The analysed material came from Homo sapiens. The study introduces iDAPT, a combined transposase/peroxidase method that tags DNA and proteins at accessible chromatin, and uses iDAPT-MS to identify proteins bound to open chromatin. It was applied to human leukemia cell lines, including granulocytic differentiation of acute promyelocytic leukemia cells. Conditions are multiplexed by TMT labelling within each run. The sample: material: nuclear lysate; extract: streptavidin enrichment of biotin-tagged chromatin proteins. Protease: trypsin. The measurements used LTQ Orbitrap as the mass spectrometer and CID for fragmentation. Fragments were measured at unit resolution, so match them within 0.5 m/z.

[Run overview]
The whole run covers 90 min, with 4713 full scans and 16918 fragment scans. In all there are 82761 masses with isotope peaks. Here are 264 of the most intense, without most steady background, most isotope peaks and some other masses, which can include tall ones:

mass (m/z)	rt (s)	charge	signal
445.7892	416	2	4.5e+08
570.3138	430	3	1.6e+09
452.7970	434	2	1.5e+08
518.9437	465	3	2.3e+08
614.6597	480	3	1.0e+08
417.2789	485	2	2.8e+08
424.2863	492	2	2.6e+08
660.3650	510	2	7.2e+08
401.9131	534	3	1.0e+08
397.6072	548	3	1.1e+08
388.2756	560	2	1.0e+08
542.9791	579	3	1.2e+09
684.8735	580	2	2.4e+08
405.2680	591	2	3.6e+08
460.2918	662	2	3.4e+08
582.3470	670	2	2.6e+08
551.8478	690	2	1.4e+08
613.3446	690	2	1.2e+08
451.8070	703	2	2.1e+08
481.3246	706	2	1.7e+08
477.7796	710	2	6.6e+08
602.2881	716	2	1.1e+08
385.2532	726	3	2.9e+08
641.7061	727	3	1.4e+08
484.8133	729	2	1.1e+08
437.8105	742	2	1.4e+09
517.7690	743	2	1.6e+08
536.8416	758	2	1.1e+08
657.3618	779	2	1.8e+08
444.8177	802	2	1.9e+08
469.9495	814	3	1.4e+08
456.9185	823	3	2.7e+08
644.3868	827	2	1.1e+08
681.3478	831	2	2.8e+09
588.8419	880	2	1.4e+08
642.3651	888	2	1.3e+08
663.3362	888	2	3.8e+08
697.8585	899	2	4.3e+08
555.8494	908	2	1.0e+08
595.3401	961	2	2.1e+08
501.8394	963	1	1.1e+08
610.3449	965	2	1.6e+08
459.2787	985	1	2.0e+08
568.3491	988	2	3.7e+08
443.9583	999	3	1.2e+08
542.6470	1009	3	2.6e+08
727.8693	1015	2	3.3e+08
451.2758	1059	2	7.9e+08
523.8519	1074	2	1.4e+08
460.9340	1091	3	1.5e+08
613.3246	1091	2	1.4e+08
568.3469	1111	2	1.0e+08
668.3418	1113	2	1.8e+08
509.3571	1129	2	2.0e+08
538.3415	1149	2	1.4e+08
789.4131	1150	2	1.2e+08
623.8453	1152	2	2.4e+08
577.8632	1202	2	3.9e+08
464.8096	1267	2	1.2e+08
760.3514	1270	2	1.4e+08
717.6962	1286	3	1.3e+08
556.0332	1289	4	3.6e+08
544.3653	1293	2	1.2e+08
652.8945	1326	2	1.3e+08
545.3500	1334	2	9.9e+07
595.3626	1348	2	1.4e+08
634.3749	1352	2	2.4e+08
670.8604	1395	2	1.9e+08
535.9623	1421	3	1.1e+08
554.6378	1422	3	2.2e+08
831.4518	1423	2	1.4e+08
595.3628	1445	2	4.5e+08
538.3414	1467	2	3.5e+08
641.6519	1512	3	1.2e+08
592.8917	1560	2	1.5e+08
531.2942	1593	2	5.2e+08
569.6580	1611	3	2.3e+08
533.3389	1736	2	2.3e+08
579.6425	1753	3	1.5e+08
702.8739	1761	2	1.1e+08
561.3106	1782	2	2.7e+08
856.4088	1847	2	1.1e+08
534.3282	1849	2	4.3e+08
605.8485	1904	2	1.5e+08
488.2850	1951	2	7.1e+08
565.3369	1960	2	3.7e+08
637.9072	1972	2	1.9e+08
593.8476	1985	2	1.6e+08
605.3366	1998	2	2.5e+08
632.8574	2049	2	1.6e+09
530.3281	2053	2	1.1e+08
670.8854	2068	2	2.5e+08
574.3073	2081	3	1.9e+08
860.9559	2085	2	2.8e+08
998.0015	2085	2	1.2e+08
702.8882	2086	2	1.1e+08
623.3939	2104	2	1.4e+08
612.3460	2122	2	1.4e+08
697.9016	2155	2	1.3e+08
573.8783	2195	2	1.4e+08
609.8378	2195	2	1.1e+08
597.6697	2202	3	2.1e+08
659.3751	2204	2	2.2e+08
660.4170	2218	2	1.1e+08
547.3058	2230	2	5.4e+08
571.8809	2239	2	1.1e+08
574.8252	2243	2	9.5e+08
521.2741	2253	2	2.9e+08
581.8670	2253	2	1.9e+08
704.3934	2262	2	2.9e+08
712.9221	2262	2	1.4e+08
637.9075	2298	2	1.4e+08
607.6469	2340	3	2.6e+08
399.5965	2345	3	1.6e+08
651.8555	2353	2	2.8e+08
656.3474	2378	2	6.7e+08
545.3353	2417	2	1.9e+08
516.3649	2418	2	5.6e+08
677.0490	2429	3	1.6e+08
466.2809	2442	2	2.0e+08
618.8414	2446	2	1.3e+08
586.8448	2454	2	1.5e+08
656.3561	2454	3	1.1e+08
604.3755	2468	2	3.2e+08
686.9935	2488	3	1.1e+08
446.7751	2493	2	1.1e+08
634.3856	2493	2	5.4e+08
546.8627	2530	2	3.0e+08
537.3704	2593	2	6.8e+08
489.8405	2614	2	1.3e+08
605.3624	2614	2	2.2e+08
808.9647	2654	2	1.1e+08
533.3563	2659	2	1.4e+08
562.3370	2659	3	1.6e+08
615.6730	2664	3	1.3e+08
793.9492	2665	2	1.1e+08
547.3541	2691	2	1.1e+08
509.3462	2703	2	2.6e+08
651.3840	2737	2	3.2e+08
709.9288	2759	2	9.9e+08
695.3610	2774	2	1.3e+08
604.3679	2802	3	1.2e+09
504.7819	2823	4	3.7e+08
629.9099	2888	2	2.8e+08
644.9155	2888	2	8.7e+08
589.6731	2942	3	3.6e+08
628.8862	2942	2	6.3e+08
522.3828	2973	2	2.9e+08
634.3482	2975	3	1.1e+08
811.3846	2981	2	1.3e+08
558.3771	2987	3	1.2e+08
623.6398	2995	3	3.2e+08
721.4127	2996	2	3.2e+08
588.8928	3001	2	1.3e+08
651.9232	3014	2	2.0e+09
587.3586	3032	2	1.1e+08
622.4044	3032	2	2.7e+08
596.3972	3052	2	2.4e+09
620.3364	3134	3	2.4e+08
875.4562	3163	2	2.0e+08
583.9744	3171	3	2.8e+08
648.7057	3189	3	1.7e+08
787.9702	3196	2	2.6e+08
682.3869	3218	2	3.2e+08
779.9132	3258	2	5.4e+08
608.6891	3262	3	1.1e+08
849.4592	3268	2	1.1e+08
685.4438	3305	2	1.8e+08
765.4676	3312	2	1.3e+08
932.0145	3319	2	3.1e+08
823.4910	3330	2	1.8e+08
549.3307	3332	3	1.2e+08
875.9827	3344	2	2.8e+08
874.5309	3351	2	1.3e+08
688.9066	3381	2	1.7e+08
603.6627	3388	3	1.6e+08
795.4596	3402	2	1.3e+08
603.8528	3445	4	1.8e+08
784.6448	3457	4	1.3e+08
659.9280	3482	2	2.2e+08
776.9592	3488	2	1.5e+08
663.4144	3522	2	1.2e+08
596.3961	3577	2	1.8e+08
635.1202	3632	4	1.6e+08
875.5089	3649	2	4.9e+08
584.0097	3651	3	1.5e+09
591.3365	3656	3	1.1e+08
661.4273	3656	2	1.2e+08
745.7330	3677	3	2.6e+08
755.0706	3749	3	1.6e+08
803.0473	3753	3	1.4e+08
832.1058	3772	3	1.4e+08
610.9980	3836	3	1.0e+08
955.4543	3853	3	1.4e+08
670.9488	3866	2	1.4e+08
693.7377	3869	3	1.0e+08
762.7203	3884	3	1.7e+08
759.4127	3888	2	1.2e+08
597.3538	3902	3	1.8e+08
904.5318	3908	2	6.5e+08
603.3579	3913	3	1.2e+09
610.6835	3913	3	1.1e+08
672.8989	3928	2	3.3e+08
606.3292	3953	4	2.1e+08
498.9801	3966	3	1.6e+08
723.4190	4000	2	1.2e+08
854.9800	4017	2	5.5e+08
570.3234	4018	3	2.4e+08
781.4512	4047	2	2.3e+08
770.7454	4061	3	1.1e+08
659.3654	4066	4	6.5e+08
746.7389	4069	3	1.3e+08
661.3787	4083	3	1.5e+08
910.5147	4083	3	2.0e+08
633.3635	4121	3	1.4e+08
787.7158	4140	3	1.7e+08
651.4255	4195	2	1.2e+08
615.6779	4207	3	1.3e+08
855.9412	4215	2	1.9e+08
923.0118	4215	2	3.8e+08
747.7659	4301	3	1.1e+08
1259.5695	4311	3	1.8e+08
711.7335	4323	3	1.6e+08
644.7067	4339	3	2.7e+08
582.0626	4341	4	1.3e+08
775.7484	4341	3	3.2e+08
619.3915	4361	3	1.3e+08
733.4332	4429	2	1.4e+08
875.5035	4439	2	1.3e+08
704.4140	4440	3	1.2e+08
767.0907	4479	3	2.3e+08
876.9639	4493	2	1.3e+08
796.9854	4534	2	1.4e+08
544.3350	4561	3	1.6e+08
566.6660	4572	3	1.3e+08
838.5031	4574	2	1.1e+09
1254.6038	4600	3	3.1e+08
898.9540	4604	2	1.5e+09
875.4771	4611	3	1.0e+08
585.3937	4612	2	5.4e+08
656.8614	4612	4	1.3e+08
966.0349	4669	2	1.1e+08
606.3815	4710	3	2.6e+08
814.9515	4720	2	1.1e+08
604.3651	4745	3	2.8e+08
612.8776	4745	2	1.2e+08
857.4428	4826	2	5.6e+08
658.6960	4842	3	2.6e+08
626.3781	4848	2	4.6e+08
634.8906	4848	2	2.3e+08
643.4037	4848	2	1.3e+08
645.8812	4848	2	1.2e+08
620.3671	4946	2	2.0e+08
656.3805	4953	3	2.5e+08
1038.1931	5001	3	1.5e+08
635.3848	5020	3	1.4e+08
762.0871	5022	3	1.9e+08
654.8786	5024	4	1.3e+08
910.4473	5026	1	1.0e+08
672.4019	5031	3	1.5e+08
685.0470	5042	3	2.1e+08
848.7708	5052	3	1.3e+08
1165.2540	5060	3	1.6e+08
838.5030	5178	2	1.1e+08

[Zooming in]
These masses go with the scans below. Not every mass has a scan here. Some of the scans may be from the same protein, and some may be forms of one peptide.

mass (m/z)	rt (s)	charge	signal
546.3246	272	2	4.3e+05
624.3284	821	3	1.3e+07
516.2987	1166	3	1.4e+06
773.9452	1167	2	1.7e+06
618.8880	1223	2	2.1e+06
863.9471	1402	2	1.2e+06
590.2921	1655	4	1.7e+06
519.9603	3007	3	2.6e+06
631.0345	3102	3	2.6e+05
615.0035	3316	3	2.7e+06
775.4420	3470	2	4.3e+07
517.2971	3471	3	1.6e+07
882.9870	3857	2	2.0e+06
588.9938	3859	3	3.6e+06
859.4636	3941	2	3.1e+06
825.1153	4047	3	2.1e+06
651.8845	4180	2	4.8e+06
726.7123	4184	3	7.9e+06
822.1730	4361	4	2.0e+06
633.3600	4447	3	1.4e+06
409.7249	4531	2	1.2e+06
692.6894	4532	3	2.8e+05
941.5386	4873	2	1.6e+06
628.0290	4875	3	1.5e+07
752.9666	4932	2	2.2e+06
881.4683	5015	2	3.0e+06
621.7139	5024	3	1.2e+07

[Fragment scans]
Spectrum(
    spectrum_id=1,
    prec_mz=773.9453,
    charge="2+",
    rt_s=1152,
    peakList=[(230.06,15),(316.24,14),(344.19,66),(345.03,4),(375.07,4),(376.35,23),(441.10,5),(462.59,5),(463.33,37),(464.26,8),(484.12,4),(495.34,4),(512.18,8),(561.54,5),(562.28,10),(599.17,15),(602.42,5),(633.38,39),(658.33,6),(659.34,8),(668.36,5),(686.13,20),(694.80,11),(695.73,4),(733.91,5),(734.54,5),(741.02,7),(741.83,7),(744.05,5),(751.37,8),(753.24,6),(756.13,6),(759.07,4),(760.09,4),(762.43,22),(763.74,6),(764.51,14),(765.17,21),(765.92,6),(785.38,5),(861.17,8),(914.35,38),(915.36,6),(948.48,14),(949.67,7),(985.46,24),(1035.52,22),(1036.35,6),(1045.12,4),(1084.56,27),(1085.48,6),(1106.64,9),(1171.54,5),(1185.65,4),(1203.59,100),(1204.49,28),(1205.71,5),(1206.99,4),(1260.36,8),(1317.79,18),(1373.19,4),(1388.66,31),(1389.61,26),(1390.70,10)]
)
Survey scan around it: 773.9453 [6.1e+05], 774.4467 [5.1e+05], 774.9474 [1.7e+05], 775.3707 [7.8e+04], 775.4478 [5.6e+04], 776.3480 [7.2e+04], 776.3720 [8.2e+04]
Sequence: [TMT6plex]-NPASSVEAVSK[TMT6plex] (confident, 99%)
Protein: Ubinuclein-1 (UBN1, Q9NPG3)
Labelled peaks: 376.35 is y1; 463.33 is y2; 562.28 is y3; 633.38 is y4; 762.43 is y5; 948.48 is y7; 1035.52 is y8; 1106.64 is y9; 1203.59 is y10; 602.42 is y10^2; 344.19 is b1; 441.10 is b2; 512.18 is b3; 599.17 is b4; 785.38 is b6; 914.35 is b7; 985.46 is b8; 1084.56 is b9; 1171.54 is b10; 1185.65 is y10-H2O; 495.34 is b3-NH3; 668.36 is b5-H2O; 316.24 is a1; 658.33 is a5; 765.17 is precursor-H2O^2; 464.26 is y2+i; 915.36 is b7+i; 949.67 is y7+i; 1036.35 is y8+i; 1085.48 is b9+i; 1204.49 is y10+i

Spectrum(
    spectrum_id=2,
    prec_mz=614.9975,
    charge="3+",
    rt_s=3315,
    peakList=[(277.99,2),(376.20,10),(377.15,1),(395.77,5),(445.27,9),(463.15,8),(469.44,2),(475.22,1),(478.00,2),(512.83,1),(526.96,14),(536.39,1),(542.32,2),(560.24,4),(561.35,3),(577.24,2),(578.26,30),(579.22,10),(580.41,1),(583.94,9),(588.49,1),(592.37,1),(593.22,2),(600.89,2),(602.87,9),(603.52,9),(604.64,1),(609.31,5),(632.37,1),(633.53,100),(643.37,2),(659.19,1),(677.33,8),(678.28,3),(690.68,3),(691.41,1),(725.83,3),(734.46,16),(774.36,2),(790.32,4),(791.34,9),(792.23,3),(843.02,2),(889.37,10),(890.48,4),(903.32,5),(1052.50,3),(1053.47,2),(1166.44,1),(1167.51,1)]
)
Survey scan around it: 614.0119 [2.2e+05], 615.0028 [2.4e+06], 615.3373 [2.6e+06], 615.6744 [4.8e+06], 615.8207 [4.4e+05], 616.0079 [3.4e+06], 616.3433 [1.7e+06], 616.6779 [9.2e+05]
Sequence: [TMT6plex]-WGGIM[Oxidation]VYNVDSK[TMT6plex] (confident, 99%)
Protein: GPI-anchor transamidase component PIGS (PIGS, Q96S52)
Labelled peaks: 376.20 is y1; 463.15 is y2; 578.26 is y3; 677.33 is y4; 791.34 is y5; 643.37 is b4; 790.32 is b5; 889.37 is b6; 1052.50 is b7; 526.96 is b7^2; 583.94 is b8^2; 633.53 is b9^2; 690.68 is b10^2; 734.46 is b11^2; 560.24 is y3-H2O; 377.15 is y1+i; 579.22 is y3+i; 678.28 is y4+i; 792.23 is y5+i; 890.48 is b6+i

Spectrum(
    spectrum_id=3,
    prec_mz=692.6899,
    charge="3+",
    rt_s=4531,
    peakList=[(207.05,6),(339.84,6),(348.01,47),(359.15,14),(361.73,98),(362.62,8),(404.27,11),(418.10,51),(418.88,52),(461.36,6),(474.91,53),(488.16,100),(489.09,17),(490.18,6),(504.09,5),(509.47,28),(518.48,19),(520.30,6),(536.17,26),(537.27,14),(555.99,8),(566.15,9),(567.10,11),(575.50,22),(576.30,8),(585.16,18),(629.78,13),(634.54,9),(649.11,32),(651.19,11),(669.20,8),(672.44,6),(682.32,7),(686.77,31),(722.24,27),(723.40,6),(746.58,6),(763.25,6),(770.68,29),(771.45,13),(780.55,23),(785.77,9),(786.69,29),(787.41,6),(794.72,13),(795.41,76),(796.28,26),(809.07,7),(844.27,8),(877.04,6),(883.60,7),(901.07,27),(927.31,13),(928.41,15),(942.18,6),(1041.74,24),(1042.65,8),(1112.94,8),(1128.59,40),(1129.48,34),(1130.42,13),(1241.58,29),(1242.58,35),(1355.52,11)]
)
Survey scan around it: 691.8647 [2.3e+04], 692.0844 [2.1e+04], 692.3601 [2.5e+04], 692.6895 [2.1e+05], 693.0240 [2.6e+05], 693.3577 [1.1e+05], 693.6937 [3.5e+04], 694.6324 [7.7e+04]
Sequence: [TMT6plex]-EEPHLLSNFEDFLTR (confident, 99%)
Protein: EF-hand calcium-binding domain-containing protein 4B (CRACR2A, Q9BSW2)
Labelled peaks: 536.17 is y4; 651.19 is y5; 780.55 is y6; 927.31 is y7; 1128.59 is y9; 1241.58 is y10; 746.58 is y12^2; 794.72 is y13^2; 359.15 is b1; 488.16 is b2; 585.16 is b3; 722.24 is b4; 361.73 is b4^2; 418.10 is b5^2; 474.91 is b6^2; 518.48 is b7^2; 575.50 is b8^2; 649.11 is b9^2; 770.68 is b11^2; 844.27 is b12^2; 901.07 is b13^2; 763.25 is y6-NH3; 509.47 is b7-H2O^2; 566.15 is b8-H2O^2; 686.77 is precursor-H2O^3; 489.09 is b2+i; 723.40 is b4+i; 1129.48 is y9+i

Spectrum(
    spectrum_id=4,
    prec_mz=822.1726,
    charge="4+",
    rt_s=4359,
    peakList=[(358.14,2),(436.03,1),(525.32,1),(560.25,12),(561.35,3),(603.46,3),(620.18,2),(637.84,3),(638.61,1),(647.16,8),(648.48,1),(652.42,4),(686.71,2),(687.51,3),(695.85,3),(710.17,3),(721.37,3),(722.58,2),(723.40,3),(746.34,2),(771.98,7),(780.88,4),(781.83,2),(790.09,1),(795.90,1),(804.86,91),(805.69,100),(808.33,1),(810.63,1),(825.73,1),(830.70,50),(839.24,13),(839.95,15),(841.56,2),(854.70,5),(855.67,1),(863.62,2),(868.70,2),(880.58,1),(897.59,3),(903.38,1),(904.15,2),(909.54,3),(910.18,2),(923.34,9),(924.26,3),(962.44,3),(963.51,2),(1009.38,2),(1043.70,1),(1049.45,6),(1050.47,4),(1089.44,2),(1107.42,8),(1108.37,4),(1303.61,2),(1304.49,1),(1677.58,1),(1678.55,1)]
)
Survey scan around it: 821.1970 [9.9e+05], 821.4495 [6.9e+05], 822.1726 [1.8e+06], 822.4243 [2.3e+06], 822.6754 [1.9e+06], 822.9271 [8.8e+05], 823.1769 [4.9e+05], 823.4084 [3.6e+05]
Sequence: [TMT6plex]-QPS[Phospho]WDPSPVSSTVPAPSPLSAAAVSPSK[TMT6plex] (leaning, 70%); else [TMT6plex]-QPSWDPS[Phospho]PVSSTVPAPSPLSAAAVSPSK[TMT6plex] (doubtful, 15%); else something unlisted (doubtful, 15%)
Protein: Reticulon-4 (RTN4, Q9NQC3)
Labelled peaks under the best match: 560.25 is y3; 647.16 is y4; 804.86 is y15^2; 854.70 is y16^2; 358.14 is b1; 1107.42 is b7; 695.85 is b10^2; 710.17 is b4-H3PO4; 839.24 is b14-H3PO4^2 or b13^2; 923.34 is b5 or b15^2; 561.35 is y3+i; 1108.37 is b7+i

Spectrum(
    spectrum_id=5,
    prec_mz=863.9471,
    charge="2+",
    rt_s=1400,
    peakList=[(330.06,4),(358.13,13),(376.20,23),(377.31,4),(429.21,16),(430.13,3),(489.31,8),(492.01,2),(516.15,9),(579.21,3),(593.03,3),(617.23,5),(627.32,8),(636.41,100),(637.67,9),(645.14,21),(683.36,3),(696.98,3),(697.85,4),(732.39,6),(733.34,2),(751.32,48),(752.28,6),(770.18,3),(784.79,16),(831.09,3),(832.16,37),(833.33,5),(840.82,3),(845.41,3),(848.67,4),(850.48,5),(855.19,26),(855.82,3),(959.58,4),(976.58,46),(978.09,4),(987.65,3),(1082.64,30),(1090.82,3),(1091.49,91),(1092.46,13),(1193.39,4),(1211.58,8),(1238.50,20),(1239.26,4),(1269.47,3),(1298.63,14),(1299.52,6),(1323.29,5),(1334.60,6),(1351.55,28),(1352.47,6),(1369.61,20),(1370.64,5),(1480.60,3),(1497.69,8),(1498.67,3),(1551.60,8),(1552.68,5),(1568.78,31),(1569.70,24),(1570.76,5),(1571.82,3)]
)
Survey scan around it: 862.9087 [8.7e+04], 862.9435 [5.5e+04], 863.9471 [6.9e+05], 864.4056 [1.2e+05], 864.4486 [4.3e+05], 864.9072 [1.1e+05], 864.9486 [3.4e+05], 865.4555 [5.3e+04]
Sequence: [TMT6plex]-QASESEDDFIK[TMT6plex] (confident, 99%)
Protein: Ubinuclein-1 (UBN1, Q9NPG3)
Labelled peaks: 376.20 is y1; 489.31 is y2; 636.41 is y3; 751.32 is y4; 1082.64 is y7; 1211.58 is y8; 1298.63 is y9; 1369.61 is y10; 358.13 is b1; 429.21 is b2; 516.15 is b3; 645.14 is b4; 732.39 is b5; 976.58 is b7; 1091.49 is b8; 1238.50 is b9; 1351.55 is b10; 627.32 is b4-H2O; 1334.60 is b10-NH3; 617.23 is a4; 855.19 is precursor-H2O^2; 377.31 is y1+i; 430.13 is b2+i; 752.28 is y4+i; 1092.46 is b8+i; 1299.52 is y9+i; 1352.47 is b10+i; 1370.64 is y10+i

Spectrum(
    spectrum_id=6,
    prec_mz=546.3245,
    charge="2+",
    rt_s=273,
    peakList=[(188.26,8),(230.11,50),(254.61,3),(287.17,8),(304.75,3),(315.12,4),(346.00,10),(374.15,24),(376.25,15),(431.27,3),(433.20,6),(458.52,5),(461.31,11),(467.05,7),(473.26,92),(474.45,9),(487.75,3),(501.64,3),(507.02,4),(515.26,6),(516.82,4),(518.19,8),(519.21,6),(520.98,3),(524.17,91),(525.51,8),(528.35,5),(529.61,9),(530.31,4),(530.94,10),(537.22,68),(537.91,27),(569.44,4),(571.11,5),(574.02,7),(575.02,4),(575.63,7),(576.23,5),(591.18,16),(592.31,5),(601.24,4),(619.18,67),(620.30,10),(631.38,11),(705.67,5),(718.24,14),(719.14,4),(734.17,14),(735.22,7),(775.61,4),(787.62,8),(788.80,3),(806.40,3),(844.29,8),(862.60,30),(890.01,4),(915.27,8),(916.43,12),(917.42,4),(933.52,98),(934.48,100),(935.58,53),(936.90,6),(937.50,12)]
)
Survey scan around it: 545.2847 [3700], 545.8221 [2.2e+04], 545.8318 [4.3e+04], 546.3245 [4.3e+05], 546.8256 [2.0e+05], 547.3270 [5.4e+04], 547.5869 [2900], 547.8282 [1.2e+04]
Sequence: [TMT6plex]-GSSGTPK[TMT6plex] (confident, 99%)
Protein: Cap-specific mRNA (nucleoside-2'-O-)-methyltransferase 1 (CMTR1, Q8N1G2)
Labelled peaks: 376.25 is y1; 473.26 is y2; 631.38 is y4; 718.24 is y5; 287.17 is b1; 374.15 is b2; 461.31 is b3; 518.19 is b4; 619.18 is b5; 601.24 is b5-H2O; 433.20 is a3; 537.22 is precursor-H2O^2; 474.45 is y2+i; 620.30 is b5+i; 719.14 is y5+i

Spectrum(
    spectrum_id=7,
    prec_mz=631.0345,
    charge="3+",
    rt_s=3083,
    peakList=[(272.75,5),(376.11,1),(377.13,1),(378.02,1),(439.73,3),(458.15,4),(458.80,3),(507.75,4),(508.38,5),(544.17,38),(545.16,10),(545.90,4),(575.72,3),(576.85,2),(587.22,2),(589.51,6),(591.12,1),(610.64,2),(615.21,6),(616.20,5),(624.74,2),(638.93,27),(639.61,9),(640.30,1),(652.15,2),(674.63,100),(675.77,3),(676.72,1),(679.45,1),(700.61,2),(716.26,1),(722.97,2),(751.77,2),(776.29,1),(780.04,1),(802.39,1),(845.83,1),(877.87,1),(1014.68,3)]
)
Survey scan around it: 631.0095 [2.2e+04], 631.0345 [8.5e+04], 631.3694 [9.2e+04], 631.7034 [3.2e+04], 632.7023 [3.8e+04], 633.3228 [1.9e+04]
Sequence: [TMT6plex]-ESDVGVVVYVAPAK[TMT6plex] (fairly confident, 90%)
Protein: Probable ATP-dependent RNA helicase DDX60-like (DDX60L, Q5H9U9)
Labelled peaks: 544.17 is y3; 272.75 is y3^2; 615.21 is y4; 458.15 is b7^2; 507.75 is b8^2; 589.51 is b9^2; 638.93 is b10^2; 674.63 is b11^2; 722.97 is b12^2; 545.16 is y3+i

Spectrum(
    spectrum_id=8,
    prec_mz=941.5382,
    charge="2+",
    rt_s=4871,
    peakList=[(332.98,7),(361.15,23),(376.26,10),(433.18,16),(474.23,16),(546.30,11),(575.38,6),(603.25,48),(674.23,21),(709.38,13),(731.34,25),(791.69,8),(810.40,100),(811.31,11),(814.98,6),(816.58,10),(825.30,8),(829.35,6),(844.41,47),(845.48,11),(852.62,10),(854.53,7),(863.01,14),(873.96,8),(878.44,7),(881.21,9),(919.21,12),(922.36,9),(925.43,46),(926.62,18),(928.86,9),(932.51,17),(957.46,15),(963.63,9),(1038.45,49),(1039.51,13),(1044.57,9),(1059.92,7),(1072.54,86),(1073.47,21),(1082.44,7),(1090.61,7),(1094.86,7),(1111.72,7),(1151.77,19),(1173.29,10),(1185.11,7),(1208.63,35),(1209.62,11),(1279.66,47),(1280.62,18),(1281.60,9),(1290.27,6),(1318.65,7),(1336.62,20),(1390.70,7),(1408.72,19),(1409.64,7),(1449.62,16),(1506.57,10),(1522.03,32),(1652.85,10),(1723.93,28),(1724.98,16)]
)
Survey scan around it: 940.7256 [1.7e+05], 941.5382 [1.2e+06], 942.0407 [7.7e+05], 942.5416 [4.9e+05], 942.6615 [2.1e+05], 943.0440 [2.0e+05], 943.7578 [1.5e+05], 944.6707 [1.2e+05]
Sequence: [TMT6plex]-MLEAGILDTYLGK[TMT6plex] (confident, 99%)
Protein: T-complex protein 1 subunit theta (CCT8, P50990)
Labelled peaks: 376.26 is y1; 433.18 is y2; 546.30 is y3; 709.38 is y4; 810.40 is y5; 925.43 is y6; 1038.45 is y7; 1151.77 is y8; 1208.63 is y9; 1279.66 is y10; 1408.72 is y11; 1522.03 is y12; 361.15 is b1; 474.23 is b2; 603.25 is b3; 674.23 is b4; 731.34 is b5; 844.41 is b6; 957.46 is b7; 1072.54 is b8; 1336.62 is b10; 1449.62 is b11; 1390.70 is y11-H2O; 1318.65 is b10-H2O; 575.38 is a3; 1044.57 is a8; 932.51 is precursor-H2O^2; 811.31 is y5+i; 845.48 is b6+i; 926.62 is y6+i; 1039.51 is y7+i; 1073.47 is b8+i; 1209.62 is y9+i; 1280.62 is y10+i; 1409.64 is y11+i

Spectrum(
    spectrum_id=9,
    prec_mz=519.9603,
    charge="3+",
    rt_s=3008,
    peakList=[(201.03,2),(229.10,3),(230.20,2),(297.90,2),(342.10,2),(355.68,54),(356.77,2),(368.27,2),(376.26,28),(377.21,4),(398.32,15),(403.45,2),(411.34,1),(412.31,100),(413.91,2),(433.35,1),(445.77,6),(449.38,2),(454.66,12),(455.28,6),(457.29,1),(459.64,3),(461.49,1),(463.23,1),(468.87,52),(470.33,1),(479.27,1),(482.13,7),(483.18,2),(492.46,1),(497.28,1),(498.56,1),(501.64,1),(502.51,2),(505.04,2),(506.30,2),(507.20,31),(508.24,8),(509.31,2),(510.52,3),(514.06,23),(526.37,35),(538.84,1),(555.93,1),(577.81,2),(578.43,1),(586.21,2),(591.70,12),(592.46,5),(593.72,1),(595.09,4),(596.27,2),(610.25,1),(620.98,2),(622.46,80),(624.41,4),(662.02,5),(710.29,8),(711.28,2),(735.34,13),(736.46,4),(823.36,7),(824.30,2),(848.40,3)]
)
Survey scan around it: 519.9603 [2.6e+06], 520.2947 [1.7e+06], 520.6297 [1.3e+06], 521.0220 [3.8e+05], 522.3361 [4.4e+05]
Sequence: [TMT6plex]-DHLDLLDMK[TMT6plex] (confident, 99%)
Protein: Reticulon-3 (RTN3, O95197)
Labelled peaks: 376.26 is y1; 507.20 is y2; 622.46 is y3; 735.34 is y4; 368.27 is y4^2; 848.40 is y5; 482.13 is b2; 710.29 is b4; 355.68 is b4^2; 823.36 is b5; 412.31 is b5^2; 468.87 is b6^2; 526.37 is b7^2; 591.70 is b8^2; 459.64 is b6-H2O^2; 514.06 is precursor-H2O^3; 377.21 is y1+i; 483.18 is b2+i; 508.24 is y2+i; 711.28 is b4+i; 736.46 is y4+i; 824.30 is b5+i

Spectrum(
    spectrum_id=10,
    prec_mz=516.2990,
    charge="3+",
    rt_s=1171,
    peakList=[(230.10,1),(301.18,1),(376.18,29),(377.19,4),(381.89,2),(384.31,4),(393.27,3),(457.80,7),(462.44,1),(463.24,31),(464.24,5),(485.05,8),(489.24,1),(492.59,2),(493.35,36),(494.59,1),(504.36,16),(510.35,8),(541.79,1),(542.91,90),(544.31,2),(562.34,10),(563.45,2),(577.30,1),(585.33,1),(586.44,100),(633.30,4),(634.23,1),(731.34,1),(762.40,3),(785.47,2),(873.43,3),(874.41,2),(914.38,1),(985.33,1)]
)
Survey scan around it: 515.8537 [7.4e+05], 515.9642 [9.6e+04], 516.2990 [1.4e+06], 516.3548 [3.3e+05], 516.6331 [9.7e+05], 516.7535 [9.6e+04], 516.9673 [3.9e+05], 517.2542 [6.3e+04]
Same neutral mass as scan 1, in a different charge state and at about the same time. The peaks in common include that scan's b6, b7, y1, y2, y3, y4 and y5.
Sequence: [TMT6plex]-NPASSVEAVSK[TMT6plex] (confident, 99%)
Protein: Ubinuclein-1 (UBN1, Q9NPG3)
Labelled peaks: 376.18 is y1; 463.24 is y2; 562.34 is y3; 633.30 is y4; 762.40 is y5; 785.47 is b6; 393.27 is b6^2; 914.38 is b7; 457.80 is b7^2; 493.35 is b8^2; 542.91 is b9^2; 586.44 is b10^2; 384.31 is b6-H2O^2; 377.19 is y1+i; 464.24 is y2+i; 563.45 is y3+i; 634.23 is y4+i

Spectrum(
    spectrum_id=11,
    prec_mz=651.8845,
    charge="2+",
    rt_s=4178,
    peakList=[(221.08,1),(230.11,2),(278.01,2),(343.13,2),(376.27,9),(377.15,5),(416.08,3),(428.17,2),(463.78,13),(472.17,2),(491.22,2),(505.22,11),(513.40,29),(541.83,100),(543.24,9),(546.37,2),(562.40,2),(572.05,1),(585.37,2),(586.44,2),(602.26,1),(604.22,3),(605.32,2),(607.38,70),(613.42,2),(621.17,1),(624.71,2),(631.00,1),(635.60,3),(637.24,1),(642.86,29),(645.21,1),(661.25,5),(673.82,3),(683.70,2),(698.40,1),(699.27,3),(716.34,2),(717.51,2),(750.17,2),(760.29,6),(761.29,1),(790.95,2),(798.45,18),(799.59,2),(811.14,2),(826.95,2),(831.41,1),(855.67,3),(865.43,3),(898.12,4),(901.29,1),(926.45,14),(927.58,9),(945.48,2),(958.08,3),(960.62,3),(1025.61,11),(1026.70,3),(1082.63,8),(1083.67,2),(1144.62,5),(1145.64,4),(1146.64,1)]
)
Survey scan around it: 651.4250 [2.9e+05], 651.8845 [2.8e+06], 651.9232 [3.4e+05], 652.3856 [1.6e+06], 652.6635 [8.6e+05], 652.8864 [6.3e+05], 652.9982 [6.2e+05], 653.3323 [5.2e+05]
Sequence: [TMT6plex]-ITVVGVGAVGMA (confident, 99%)
Protein: L-lactate dehydrogenase A chain (LDHA, P00338)
Labelled peaks: 278.01 is y3; 505.22 is y6; 604.22 is y7; 661.25 is y8; 760.29 is y9; 960.62 is y11; 543.24 is b3; 699.27 is b5; 798.45 is b6; 855.67 is b7; 926.45 is b8; 1025.61 is b9; 1082.63 is b10; 416.08 is a2; 642.86 is precursor-H2O^2; 605.32 is y7+i; 761.29 is y9+i; 799.59 is b6+i; 927.58 is b8+i; 1026.70 is b9+i; 1083.67 is b10+i

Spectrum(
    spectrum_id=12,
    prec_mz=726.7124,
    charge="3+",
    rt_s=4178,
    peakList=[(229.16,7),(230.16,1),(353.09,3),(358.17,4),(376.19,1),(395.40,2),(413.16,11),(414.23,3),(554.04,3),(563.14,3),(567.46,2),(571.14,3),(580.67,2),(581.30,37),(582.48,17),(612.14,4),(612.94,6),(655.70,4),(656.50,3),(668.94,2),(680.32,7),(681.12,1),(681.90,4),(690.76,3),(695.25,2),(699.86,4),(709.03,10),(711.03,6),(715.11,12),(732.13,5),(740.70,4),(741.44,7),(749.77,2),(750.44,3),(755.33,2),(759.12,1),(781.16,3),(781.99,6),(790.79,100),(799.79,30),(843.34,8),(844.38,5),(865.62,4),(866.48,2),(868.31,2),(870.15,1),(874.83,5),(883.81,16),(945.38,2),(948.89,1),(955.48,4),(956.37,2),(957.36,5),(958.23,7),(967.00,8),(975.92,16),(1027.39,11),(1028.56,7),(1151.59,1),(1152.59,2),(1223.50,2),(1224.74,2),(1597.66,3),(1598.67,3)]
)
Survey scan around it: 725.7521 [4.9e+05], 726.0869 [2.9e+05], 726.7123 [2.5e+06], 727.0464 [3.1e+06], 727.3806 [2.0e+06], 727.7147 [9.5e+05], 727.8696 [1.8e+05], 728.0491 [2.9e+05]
Sequence: [TMT6plex]-QPSWDPSPVSSTVPAPSPL (confident, 99%)
Protein: Reticulon-4 (RTN4, Q9NQC3)
Labelled peaks: 229.16 is y2; 413.16 is y4; 581.30 is y6; 680.32 is y7; 868.31 is y9; 955.48 is y10; 1151.59 is y12; 358.17 is b1; 843.34 is b5; 1027.39 is b7; 1223.50 is b9; 655.70 is b10^2; 749.77 is b12^2; 1597.66 is b13; 799.79 is b13^2; 883.81 is b15^2; 975.92 is b17^2; 790.79 is b13-H2O^2; 414.23 is y4+i; 582.48 is y6+i; 681.12 is y7+i; 844.38 is b5+i; 956.37 is y10+i; 1028.56 is b7+i; 1598.67 is b13+i

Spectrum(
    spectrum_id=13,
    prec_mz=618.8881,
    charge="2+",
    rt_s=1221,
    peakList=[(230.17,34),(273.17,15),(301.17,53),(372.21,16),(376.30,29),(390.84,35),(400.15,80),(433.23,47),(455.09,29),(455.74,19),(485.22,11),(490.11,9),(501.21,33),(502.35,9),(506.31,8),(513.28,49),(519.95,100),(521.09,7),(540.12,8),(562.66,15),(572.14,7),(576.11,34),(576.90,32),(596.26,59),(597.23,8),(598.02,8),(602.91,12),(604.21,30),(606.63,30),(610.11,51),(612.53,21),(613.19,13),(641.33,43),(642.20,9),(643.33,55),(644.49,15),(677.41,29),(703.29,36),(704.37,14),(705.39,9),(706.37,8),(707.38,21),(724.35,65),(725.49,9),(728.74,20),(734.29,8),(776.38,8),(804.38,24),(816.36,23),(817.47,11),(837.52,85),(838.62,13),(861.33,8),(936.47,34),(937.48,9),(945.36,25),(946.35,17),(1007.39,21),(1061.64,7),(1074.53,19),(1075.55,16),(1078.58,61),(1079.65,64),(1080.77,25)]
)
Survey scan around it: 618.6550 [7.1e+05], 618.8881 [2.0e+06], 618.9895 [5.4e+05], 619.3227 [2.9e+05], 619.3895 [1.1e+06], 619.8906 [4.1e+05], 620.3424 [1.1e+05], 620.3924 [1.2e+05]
Sequence: [TMT6plex]-AVIQYGK[TMT6plex] (confident, 99%)
Protein: Peptidyl-prolyl cis-trans isomerase FKBP5 (FKBP5, Q13451)
Labelled peaks: 376.30 is y1; 433.23 is y2; 596.26 is y3; 724.35 is y4; 837.52 is y5; 936.47 is y6; 301.17 is b1; 400.15 is b2; 513.28 is b3; 641.33 is b4; 804.38 is b5; 861.33 is b6; 273.17 is a1; 372.21 is a2; 485.22 is a3; 776.38 is a5; 610.11 is precursor-H2O^2; 597.23 is y3+i; 642.20 is b4+i; 725.49 is y4+i; 838.62 is y5+i; 937.48 is y6+i

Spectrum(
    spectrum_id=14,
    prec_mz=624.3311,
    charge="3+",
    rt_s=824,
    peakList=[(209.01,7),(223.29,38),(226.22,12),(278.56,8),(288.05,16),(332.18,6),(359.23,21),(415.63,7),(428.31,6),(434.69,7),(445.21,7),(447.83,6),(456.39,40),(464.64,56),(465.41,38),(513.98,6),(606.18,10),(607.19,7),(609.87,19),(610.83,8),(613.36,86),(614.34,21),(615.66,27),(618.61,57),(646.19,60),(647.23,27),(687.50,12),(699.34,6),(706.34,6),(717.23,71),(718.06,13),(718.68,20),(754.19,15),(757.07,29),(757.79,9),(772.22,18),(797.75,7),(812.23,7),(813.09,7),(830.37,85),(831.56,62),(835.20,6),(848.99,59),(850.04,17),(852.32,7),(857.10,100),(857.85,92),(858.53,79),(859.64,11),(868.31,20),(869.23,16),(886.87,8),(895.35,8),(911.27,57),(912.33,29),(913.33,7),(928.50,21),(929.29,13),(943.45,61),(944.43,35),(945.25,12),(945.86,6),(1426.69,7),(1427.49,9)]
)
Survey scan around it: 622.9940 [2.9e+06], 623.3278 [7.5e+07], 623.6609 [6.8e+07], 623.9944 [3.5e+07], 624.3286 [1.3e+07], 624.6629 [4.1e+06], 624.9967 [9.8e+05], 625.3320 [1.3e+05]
Sequence: [TMT6plex]-ETGEALLPQEENRR (confident, 99%)
Protein: Histone acetyltransferase KAT6B (KAT6B, Q8WYB5)
Labelled peaks: 445.21 is y3; 223.29 is y3^2; 288.05 is y4^2; 928.50 is y7; 464.64 is y7^2; 613.36 is y10^2; 706.34 is y12^2; 757.07 is y13^2; 359.23 is b1; 646.19 is b4; 717.23 is b5; 830.37 is b6; 943.45 is b7; 1426.69 is b11; 848.99 is b13^2; 428.31 is y3-NH3; 699.34 is b5-H2O; 812.23 is b6-H2O; 618.61 is precursor-H2O^3; 647.23 is b4+i; 718.06 is b5+i; 944.43 is b7+i

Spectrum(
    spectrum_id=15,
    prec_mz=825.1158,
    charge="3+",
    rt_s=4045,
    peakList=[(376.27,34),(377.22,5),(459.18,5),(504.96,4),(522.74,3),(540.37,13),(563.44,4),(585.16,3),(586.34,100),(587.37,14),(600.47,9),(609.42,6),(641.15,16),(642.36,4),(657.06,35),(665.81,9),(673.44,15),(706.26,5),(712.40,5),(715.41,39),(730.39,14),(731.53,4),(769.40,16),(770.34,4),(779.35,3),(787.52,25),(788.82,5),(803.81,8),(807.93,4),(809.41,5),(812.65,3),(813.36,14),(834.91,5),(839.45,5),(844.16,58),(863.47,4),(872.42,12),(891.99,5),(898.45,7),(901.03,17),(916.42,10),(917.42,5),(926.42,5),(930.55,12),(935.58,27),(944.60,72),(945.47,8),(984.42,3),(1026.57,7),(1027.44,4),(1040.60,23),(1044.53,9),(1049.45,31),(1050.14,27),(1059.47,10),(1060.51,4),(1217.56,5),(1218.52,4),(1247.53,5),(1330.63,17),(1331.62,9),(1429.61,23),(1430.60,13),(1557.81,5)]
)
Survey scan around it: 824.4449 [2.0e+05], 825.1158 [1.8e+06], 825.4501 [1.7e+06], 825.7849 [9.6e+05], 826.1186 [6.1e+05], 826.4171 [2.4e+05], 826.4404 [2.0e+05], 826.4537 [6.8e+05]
Sequence: [TMT6plex]-FYTPTGYGTLVQEGGSPIK[TMT6plex] (confident, 99%)
Protein: Succinyl-CoA:3-ketoacid coenzyme A transferase 1, mitochondrial (OXCT1, P55809)
Labelled peaks: 376.27 is y1; 586.34 is y3; 673.44 is y4; 730.39 is y5; 787.52 is y6; 916.42 is y7; 1044.53 is y8; 522.74 is y8^2; 377.22 is b1; 540.37 is b2; 641.15 is b3; 839.45 is b5; 1059.47 is b7; 1217.56 is b9; 609.42 is b9^2; 1330.63 is b10; 665.81 is b10^2; 1429.61 is b11; 715.41 is b11^2; 1557.81 is b12; 779.35 is b12^2; 844.16 is b13^2; 872.42 is b14^2; 901.03 is b15^2; 944.60 is b16^2; 712.40 is y5-H2O; 769.40 is y6-H2O; 898.45 is y7-H2O; 1026.57 is y8-H2O; 563.44 is y9-H2O^2; 600.47 is b9-H2O^2; 657.06 is b10-H2O^2; 834.91 is b13-H2O^2; 863.47 is b14-H2O^2; 891.99 is b15-H2O^2; 935.58 is b16-H2O^2; 1040.60 is b18-H2O^2 or y18-NH3^2; 1049.45 is b18^2 or y18^2; 587.37 is y3+i; 731.53 is y5+i; 770.34 is y6-H2O+i; 917.42 is y7+i; 1027.44 is y8-H2O+i; 1060.51 is b7+i; 1218.52 is b9+i; 1331.62 is b10+i; 1430.60 is b11+i

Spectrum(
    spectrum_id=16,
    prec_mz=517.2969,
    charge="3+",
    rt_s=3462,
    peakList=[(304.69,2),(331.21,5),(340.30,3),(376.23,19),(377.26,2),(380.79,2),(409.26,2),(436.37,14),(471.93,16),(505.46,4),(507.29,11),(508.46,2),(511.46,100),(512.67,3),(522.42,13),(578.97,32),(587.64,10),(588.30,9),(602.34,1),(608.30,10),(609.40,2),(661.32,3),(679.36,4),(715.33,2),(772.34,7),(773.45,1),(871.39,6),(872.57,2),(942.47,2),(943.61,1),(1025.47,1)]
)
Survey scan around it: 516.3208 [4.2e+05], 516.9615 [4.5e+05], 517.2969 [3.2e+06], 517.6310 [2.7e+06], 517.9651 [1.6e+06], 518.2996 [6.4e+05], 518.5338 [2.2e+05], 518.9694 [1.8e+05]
Sequence: [TMT6plex]-AWDIGVATMK[TMT6plex] (confident, 99%)
Protein: Peptidyl-prolyl cis-trans isomerase FKBP5 (FKBP5, Q13451)
Labelled peaks: 376.23 is y1; 507.29 is y2; 608.30 is y3; 679.36 is y4; 340.30 is y4^2; 602.34 is b3; 715.33 is b4; 772.34 is b5; 871.39 is b6; 436.37 is b6^2; 942.47 is b7; 471.93 is b7^2; 522.42 is b8^2; 587.64 is b9^2; 661.32 is y4-H2O; 578.97 is b9-H2O^2; 511.46 is precursor-H2O^3; 377.26 is y1+i; 508.46 is y2+i; 609.40 is y3+i; 773.45 is b5+i; 872.57 is b6+i; 943.61 is b7+i

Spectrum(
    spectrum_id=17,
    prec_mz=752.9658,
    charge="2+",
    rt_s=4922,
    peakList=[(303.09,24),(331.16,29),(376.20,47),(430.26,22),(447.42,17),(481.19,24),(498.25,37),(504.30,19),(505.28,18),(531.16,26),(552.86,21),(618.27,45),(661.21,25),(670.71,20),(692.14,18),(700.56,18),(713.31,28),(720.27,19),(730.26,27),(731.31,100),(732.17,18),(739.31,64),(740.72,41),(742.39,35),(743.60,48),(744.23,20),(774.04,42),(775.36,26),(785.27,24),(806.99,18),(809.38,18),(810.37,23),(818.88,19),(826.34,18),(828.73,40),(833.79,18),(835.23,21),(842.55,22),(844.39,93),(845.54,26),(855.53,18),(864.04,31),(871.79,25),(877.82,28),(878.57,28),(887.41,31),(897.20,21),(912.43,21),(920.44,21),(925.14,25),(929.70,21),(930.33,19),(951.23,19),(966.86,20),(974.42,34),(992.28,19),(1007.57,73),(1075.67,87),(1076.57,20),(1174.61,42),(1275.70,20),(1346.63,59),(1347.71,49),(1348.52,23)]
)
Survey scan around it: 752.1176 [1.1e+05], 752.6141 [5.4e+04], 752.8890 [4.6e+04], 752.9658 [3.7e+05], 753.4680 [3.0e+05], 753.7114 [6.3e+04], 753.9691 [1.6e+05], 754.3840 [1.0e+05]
Sequence: [TMT6plex]-TVTSILYPLLR (confident, 99%)
Protein: E3 ubiquitin-protein ligase SHPRH (SHPRH, Q149N8)
Labelled peaks: 498.25 is y4; 661.21 is y5; 887.41 is y7; 974.42 is y8; 1075.67 is y9; 1174.61 is y10; 331.16 is b1; 430.26 is b2; 531.16 is b3; 618.27 is b4; 731.31 is b5; 844.39 is b6; 1007.57 is b7; 481.19 is y4-NH3; 713.31 is b5-H2O; 826.34 is b6-H2O; 303.09 is a1; 743.60 is precursor-H2O^2; 732.17 is b5+i; 845.54 is b6+i; 1076.57 is y9+i

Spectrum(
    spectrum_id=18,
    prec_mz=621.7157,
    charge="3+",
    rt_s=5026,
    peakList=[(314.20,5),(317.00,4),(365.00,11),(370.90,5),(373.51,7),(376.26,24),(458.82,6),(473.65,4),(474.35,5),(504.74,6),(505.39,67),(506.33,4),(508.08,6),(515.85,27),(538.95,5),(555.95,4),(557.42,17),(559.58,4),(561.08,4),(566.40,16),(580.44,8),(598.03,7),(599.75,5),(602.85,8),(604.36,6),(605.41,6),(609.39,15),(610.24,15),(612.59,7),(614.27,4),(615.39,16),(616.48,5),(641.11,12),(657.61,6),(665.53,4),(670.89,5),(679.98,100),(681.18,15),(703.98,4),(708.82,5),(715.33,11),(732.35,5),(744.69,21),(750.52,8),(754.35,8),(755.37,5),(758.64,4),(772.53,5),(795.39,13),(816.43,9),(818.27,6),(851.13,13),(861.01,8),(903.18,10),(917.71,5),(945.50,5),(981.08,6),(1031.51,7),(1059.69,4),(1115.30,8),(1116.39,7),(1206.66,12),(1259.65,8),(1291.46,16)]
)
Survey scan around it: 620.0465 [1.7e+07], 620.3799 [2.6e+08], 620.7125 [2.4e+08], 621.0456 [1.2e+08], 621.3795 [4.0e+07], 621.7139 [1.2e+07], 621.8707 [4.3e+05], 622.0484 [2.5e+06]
Sequence: [TMT6plex]-LGQLLYLTNLEK[TMT6plex] (confident, 99%)
Protein: E3 ubiquitin-protein ligase SHPRH (SHPRH, Q149N8)
Labelled peaks: 376.26 is y1; 505.39 is y2; 754.35 is b5; 917.71 is b6; 515.85 is b7^2; 566.40 is b8^2; 679.98 is b10^2; 744.69 is b11^2; 715.33 is y4-NH3; 816.43 is y5-NH3; 602.85 is y8-H2O^2; 557.42 is b8-H2O^2; 506.33 is y2+i

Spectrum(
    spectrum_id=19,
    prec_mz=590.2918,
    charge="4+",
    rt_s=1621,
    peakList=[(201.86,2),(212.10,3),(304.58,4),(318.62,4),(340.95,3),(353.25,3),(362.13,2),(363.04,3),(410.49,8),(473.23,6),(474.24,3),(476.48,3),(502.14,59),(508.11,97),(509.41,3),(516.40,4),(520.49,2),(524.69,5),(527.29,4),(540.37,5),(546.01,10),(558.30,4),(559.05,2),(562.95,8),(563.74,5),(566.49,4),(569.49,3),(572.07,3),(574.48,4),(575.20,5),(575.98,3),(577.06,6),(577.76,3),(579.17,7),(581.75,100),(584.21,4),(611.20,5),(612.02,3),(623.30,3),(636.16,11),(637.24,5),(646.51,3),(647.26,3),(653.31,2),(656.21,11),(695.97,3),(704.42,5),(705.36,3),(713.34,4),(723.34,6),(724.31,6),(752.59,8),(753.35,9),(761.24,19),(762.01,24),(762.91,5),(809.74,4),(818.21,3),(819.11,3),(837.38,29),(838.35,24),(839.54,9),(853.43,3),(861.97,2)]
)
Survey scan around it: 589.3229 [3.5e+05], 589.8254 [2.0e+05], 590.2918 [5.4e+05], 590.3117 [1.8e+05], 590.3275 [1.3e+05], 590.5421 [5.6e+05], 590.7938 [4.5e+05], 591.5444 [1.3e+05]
Sequence: [TMT6plex]-GEGYSNPNEGATVEIHLEGR (confident, 99%)
Protein: Peptidyl-prolyl cis-trans isomerase FKBP5 (FKBP5, Q13451)
Labelled peaks: 611.20 is y5; 853.43 is y7; 562.95 is y10^2; 656.21 is y12^2; 761.24 is y14^2; 508.11 is y14^3; 546.01 is y15^3; 861.97 is y16^2; 473.23 is b3; 636.16 is b4; 723.34 is b5; 837.38 is b6; 753.35 is b13^2; 502.14 is y14-H2O^3; 637.24 is b4+i

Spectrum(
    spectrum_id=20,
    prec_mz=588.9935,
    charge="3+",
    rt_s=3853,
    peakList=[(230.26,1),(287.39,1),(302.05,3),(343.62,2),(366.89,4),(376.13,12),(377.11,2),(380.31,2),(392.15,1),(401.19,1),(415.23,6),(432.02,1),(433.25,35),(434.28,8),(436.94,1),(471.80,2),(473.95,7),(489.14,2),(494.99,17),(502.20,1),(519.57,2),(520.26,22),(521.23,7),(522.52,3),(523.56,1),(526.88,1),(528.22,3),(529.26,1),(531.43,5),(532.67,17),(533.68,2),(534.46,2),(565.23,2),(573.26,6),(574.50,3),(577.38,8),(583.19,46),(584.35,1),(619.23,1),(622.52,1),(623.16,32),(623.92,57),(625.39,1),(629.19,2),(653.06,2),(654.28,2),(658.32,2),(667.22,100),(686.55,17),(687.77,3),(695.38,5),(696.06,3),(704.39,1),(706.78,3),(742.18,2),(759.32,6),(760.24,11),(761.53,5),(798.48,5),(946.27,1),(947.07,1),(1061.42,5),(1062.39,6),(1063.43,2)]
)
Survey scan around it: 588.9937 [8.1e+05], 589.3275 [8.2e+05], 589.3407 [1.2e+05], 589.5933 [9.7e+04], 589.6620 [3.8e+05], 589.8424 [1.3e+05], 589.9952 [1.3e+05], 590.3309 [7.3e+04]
Sequence: [TMT6plex]-GQITMWDLASGK[TMT6plex] (confident, 99%)
Protein: Vacuolar protein sorting-associated protein 8 homolog (VPS8, Q8N3P4)
Labelled peaks: 376.13 is y1; 433.25 is y2; 520.26 is y3; 528.22 is b3; 760.24 is b5; 1061.42 is b7; 531.43 is b7^2; 623.16 is b9^2; 667.22 is b10^2; 695.38 is b11^2; 573.26 is y4-H2O; 494.99 is y7-NH3^2; 686.55 is b11-H2O^2; 583.19 is precursor-H2O^3; 377.11 is y1+i; 434.28 is y2+i; 521.23 is y3+i

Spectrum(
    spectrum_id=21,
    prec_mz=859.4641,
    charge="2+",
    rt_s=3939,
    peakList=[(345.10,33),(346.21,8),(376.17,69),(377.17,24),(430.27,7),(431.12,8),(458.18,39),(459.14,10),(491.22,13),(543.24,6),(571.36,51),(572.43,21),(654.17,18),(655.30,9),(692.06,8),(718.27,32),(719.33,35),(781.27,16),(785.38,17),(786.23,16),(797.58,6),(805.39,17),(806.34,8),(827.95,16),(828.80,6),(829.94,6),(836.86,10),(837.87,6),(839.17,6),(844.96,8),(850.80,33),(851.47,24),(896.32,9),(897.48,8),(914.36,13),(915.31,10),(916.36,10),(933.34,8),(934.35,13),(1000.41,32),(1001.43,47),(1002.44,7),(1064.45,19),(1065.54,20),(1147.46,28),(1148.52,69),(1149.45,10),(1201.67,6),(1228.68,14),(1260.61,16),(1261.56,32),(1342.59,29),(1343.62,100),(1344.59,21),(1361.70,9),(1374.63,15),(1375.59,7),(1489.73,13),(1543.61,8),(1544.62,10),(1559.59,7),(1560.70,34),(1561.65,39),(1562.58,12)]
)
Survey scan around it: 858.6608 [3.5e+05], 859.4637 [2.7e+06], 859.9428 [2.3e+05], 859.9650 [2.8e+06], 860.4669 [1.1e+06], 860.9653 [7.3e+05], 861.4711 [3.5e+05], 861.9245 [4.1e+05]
Sequence: [TMT6plex]-DLLFSQMYDK[TMT6plex] (confident, 99%)
Protein: Vacuolar protein sorting-associated protein 8 homolog (VPS8, Q8N3P4)
Labelled peaks: 376.17 is y1; 491.22 is y2; 654.17 is y3; 785.38 is y4; 1000.41 is y6; 1147.46 is y7; 1260.61 is y8; 345.10 is b1; 458.18 is b2; 571.36 is b3; 718.27 is b4; 805.39 is b5; 933.34 is b6; 1064.45 is b7; 1342.59 is b9; 896.32 is y5-NH3; 430.27 is a2; 543.24 is a3; 850.80 is precursor-H2O^2; 377.17 is y1+i; 459.14 is b2+i; 572.43 is b3+i; 655.30 is y3+i; 806.34 is b5+i

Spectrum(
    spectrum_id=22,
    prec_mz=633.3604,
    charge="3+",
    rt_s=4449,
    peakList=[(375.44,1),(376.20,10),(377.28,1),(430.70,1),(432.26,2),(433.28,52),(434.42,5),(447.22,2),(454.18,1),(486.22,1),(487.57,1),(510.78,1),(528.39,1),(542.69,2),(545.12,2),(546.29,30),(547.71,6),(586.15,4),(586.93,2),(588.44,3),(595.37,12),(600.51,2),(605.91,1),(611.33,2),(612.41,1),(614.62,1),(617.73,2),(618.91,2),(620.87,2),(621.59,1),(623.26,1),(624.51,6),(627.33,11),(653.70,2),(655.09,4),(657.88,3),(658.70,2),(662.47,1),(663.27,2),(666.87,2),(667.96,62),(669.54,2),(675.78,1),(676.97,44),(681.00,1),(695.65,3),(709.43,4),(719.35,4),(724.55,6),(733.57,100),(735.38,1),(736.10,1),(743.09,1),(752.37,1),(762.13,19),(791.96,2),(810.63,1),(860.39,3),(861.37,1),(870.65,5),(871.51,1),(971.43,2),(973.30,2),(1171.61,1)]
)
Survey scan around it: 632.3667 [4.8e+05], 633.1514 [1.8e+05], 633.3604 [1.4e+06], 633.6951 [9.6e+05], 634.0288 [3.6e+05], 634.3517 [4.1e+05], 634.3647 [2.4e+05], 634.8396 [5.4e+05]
Relative to scan 8, this peptide measures about 16.00 Da heavier. Shared peaks include scan 8's y1, y2, y3 and y4. Shifted by that mass: scan 8's b6 to 860.39.
Sequence: [TMT6plex]-M[Oxidation]LEAGILDTYLGK[TMT6plex] (confident, 99%)
Protein: T-complex protein 1 subunit theta (CCT8, P50990)
Labelled peaks: 376.20 is y1; 433.28 is y2; 546.29 is y3; 709.43 is y4; 860.39 is b6; 595.37 is b9^2; 676.97 is b10^2; 733.57 is b11^2; 762.13 is b12^2; 586.15 is b9-H2O^2; 667.96 is b10-H2O^2; 724.55 is b11-H2O^2; 719.35 is a5; 627.33 is precursor-H2O^3; 377.28 is y1+i; 434.42 is y2+i; 861.37 is b6+i

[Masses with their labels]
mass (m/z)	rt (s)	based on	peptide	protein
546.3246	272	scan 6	[TMT6plex]-GSSGTPK[TMT6plex]	CMTR1
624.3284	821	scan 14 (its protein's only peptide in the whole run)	[TMT6plex]-ETGEALLPQEENRR	KAT6B (rests on one peptide)
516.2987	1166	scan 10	[TMT6plex]-NPASSVEAVSK[TMT6plex]	UBN1
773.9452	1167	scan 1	[TMT6plex]-NPASSVEAVSK[TMT6plex]	UBN1
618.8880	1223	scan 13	[TMT6plex]-AVIQYGK[TMT6plex]	FKBP5
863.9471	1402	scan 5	[TMT6plex]-QASESEDDFIK[TMT6plex]	UBN1
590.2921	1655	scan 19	[TMT6plex]-GEGYSNPNEGATVEIHLEGR	FKBP5
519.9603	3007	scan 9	[TMT6plex]-DHLDLLDMK[TMT6plex]	RTN3
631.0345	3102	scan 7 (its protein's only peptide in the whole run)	[TMT6plex]-ESDVGVVVYVAPAK[TMT6plex]	DDX60L (rests on one peptide)
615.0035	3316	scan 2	[TMT6plex]-WGGIM[Oxidation]VYNVDSK[TMT6plex]	PIGS
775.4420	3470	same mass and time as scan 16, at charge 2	[TMT6plex]-AWDIGVATMK[TMT6plex]	FKBP5
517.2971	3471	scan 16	[TMT6plex]-AWDIGVATMK[TMT6plex]	FKBP5
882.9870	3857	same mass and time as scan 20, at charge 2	[TMT6plex]-GQITMWDLASGK[TMT6plex]	VPS8
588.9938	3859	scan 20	[TMT6plex]-GQITMWDLASGK[TMT6plex]	VPS8
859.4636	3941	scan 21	[TMT6plex]-DLLFSQMYDK[TMT6plex]	VPS8
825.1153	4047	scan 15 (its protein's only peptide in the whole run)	[TMT6plex]-FYTPTGYGTLVQEGGSPIK[TMT6plex]	OXCT1 (rests on one peptide)
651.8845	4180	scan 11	[TMT6plex]-ITVVGVGAVGMA	LDHA
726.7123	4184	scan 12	[TMT6plex]-QPSWDPSPVSSTVPAPSPL	RTN4
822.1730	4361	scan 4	[TMT6plex]-QPS[Phospho]WDPSPVSSTVPAPSPLSAAAVSPSK[TMT6plex] (site uncertain)	RTN4
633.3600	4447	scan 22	[TMT6plex]-M[Oxidation]LEAGILDTYLGK[TMT6plex]	CCT8
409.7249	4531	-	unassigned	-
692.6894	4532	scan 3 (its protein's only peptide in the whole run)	[TMT6plex]-EEPHLLSNFEDFLTR	CRACR2A (rests on one peptide)
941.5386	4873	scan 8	[TMT6plex]-MLEAGILDTYLGK[TMT6plex]	CCT8
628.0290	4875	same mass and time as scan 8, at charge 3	[TMT6plex]-MLEAGILDTYLGK[TMT6plex]	CCT8
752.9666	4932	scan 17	[TMT6plex]-TVTSILYPLLR	SHPRH
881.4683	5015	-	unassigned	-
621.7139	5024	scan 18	[TMT6plex]-LGQLLYLTNLEK[TMT6plex]	SHPRH

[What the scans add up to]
- Scans 1, 5 and 10: 2 peptides of Ubinuclein-1 (UBN1, Q9NPG3). These scans cover residues 171-181 and 668-678 of its 1134 residues.
- Scans 4 and 12: 2 peptides of Reticulon-4 (RTN4, Q9NQC3). These scans cover residues 105-132 of its 1192 residues.
- Scans 13, 16 and 19: 3 peptides of Peptidyl-prolyl cis-trans isomerase FKBP5 (FKBP5, Q13451). These scans cover residues 89-98, 156-175 and 287-293 of its 457 residues.
- Scans 17 and 18: 2 peptides of E3 ubiquitin-protein ligase SHPRH (SHPRH, Q149N8). These scans cover residues 966-976 and 1407-1418 of its 1683 residues.
- Scans 20 and 21: 2 peptides of Vacuolar protein sorting-associated protein 8 homolog (VPS8, Q8N3P4). These scans cover residues 221-232 and 595-604 of its 1428 residues.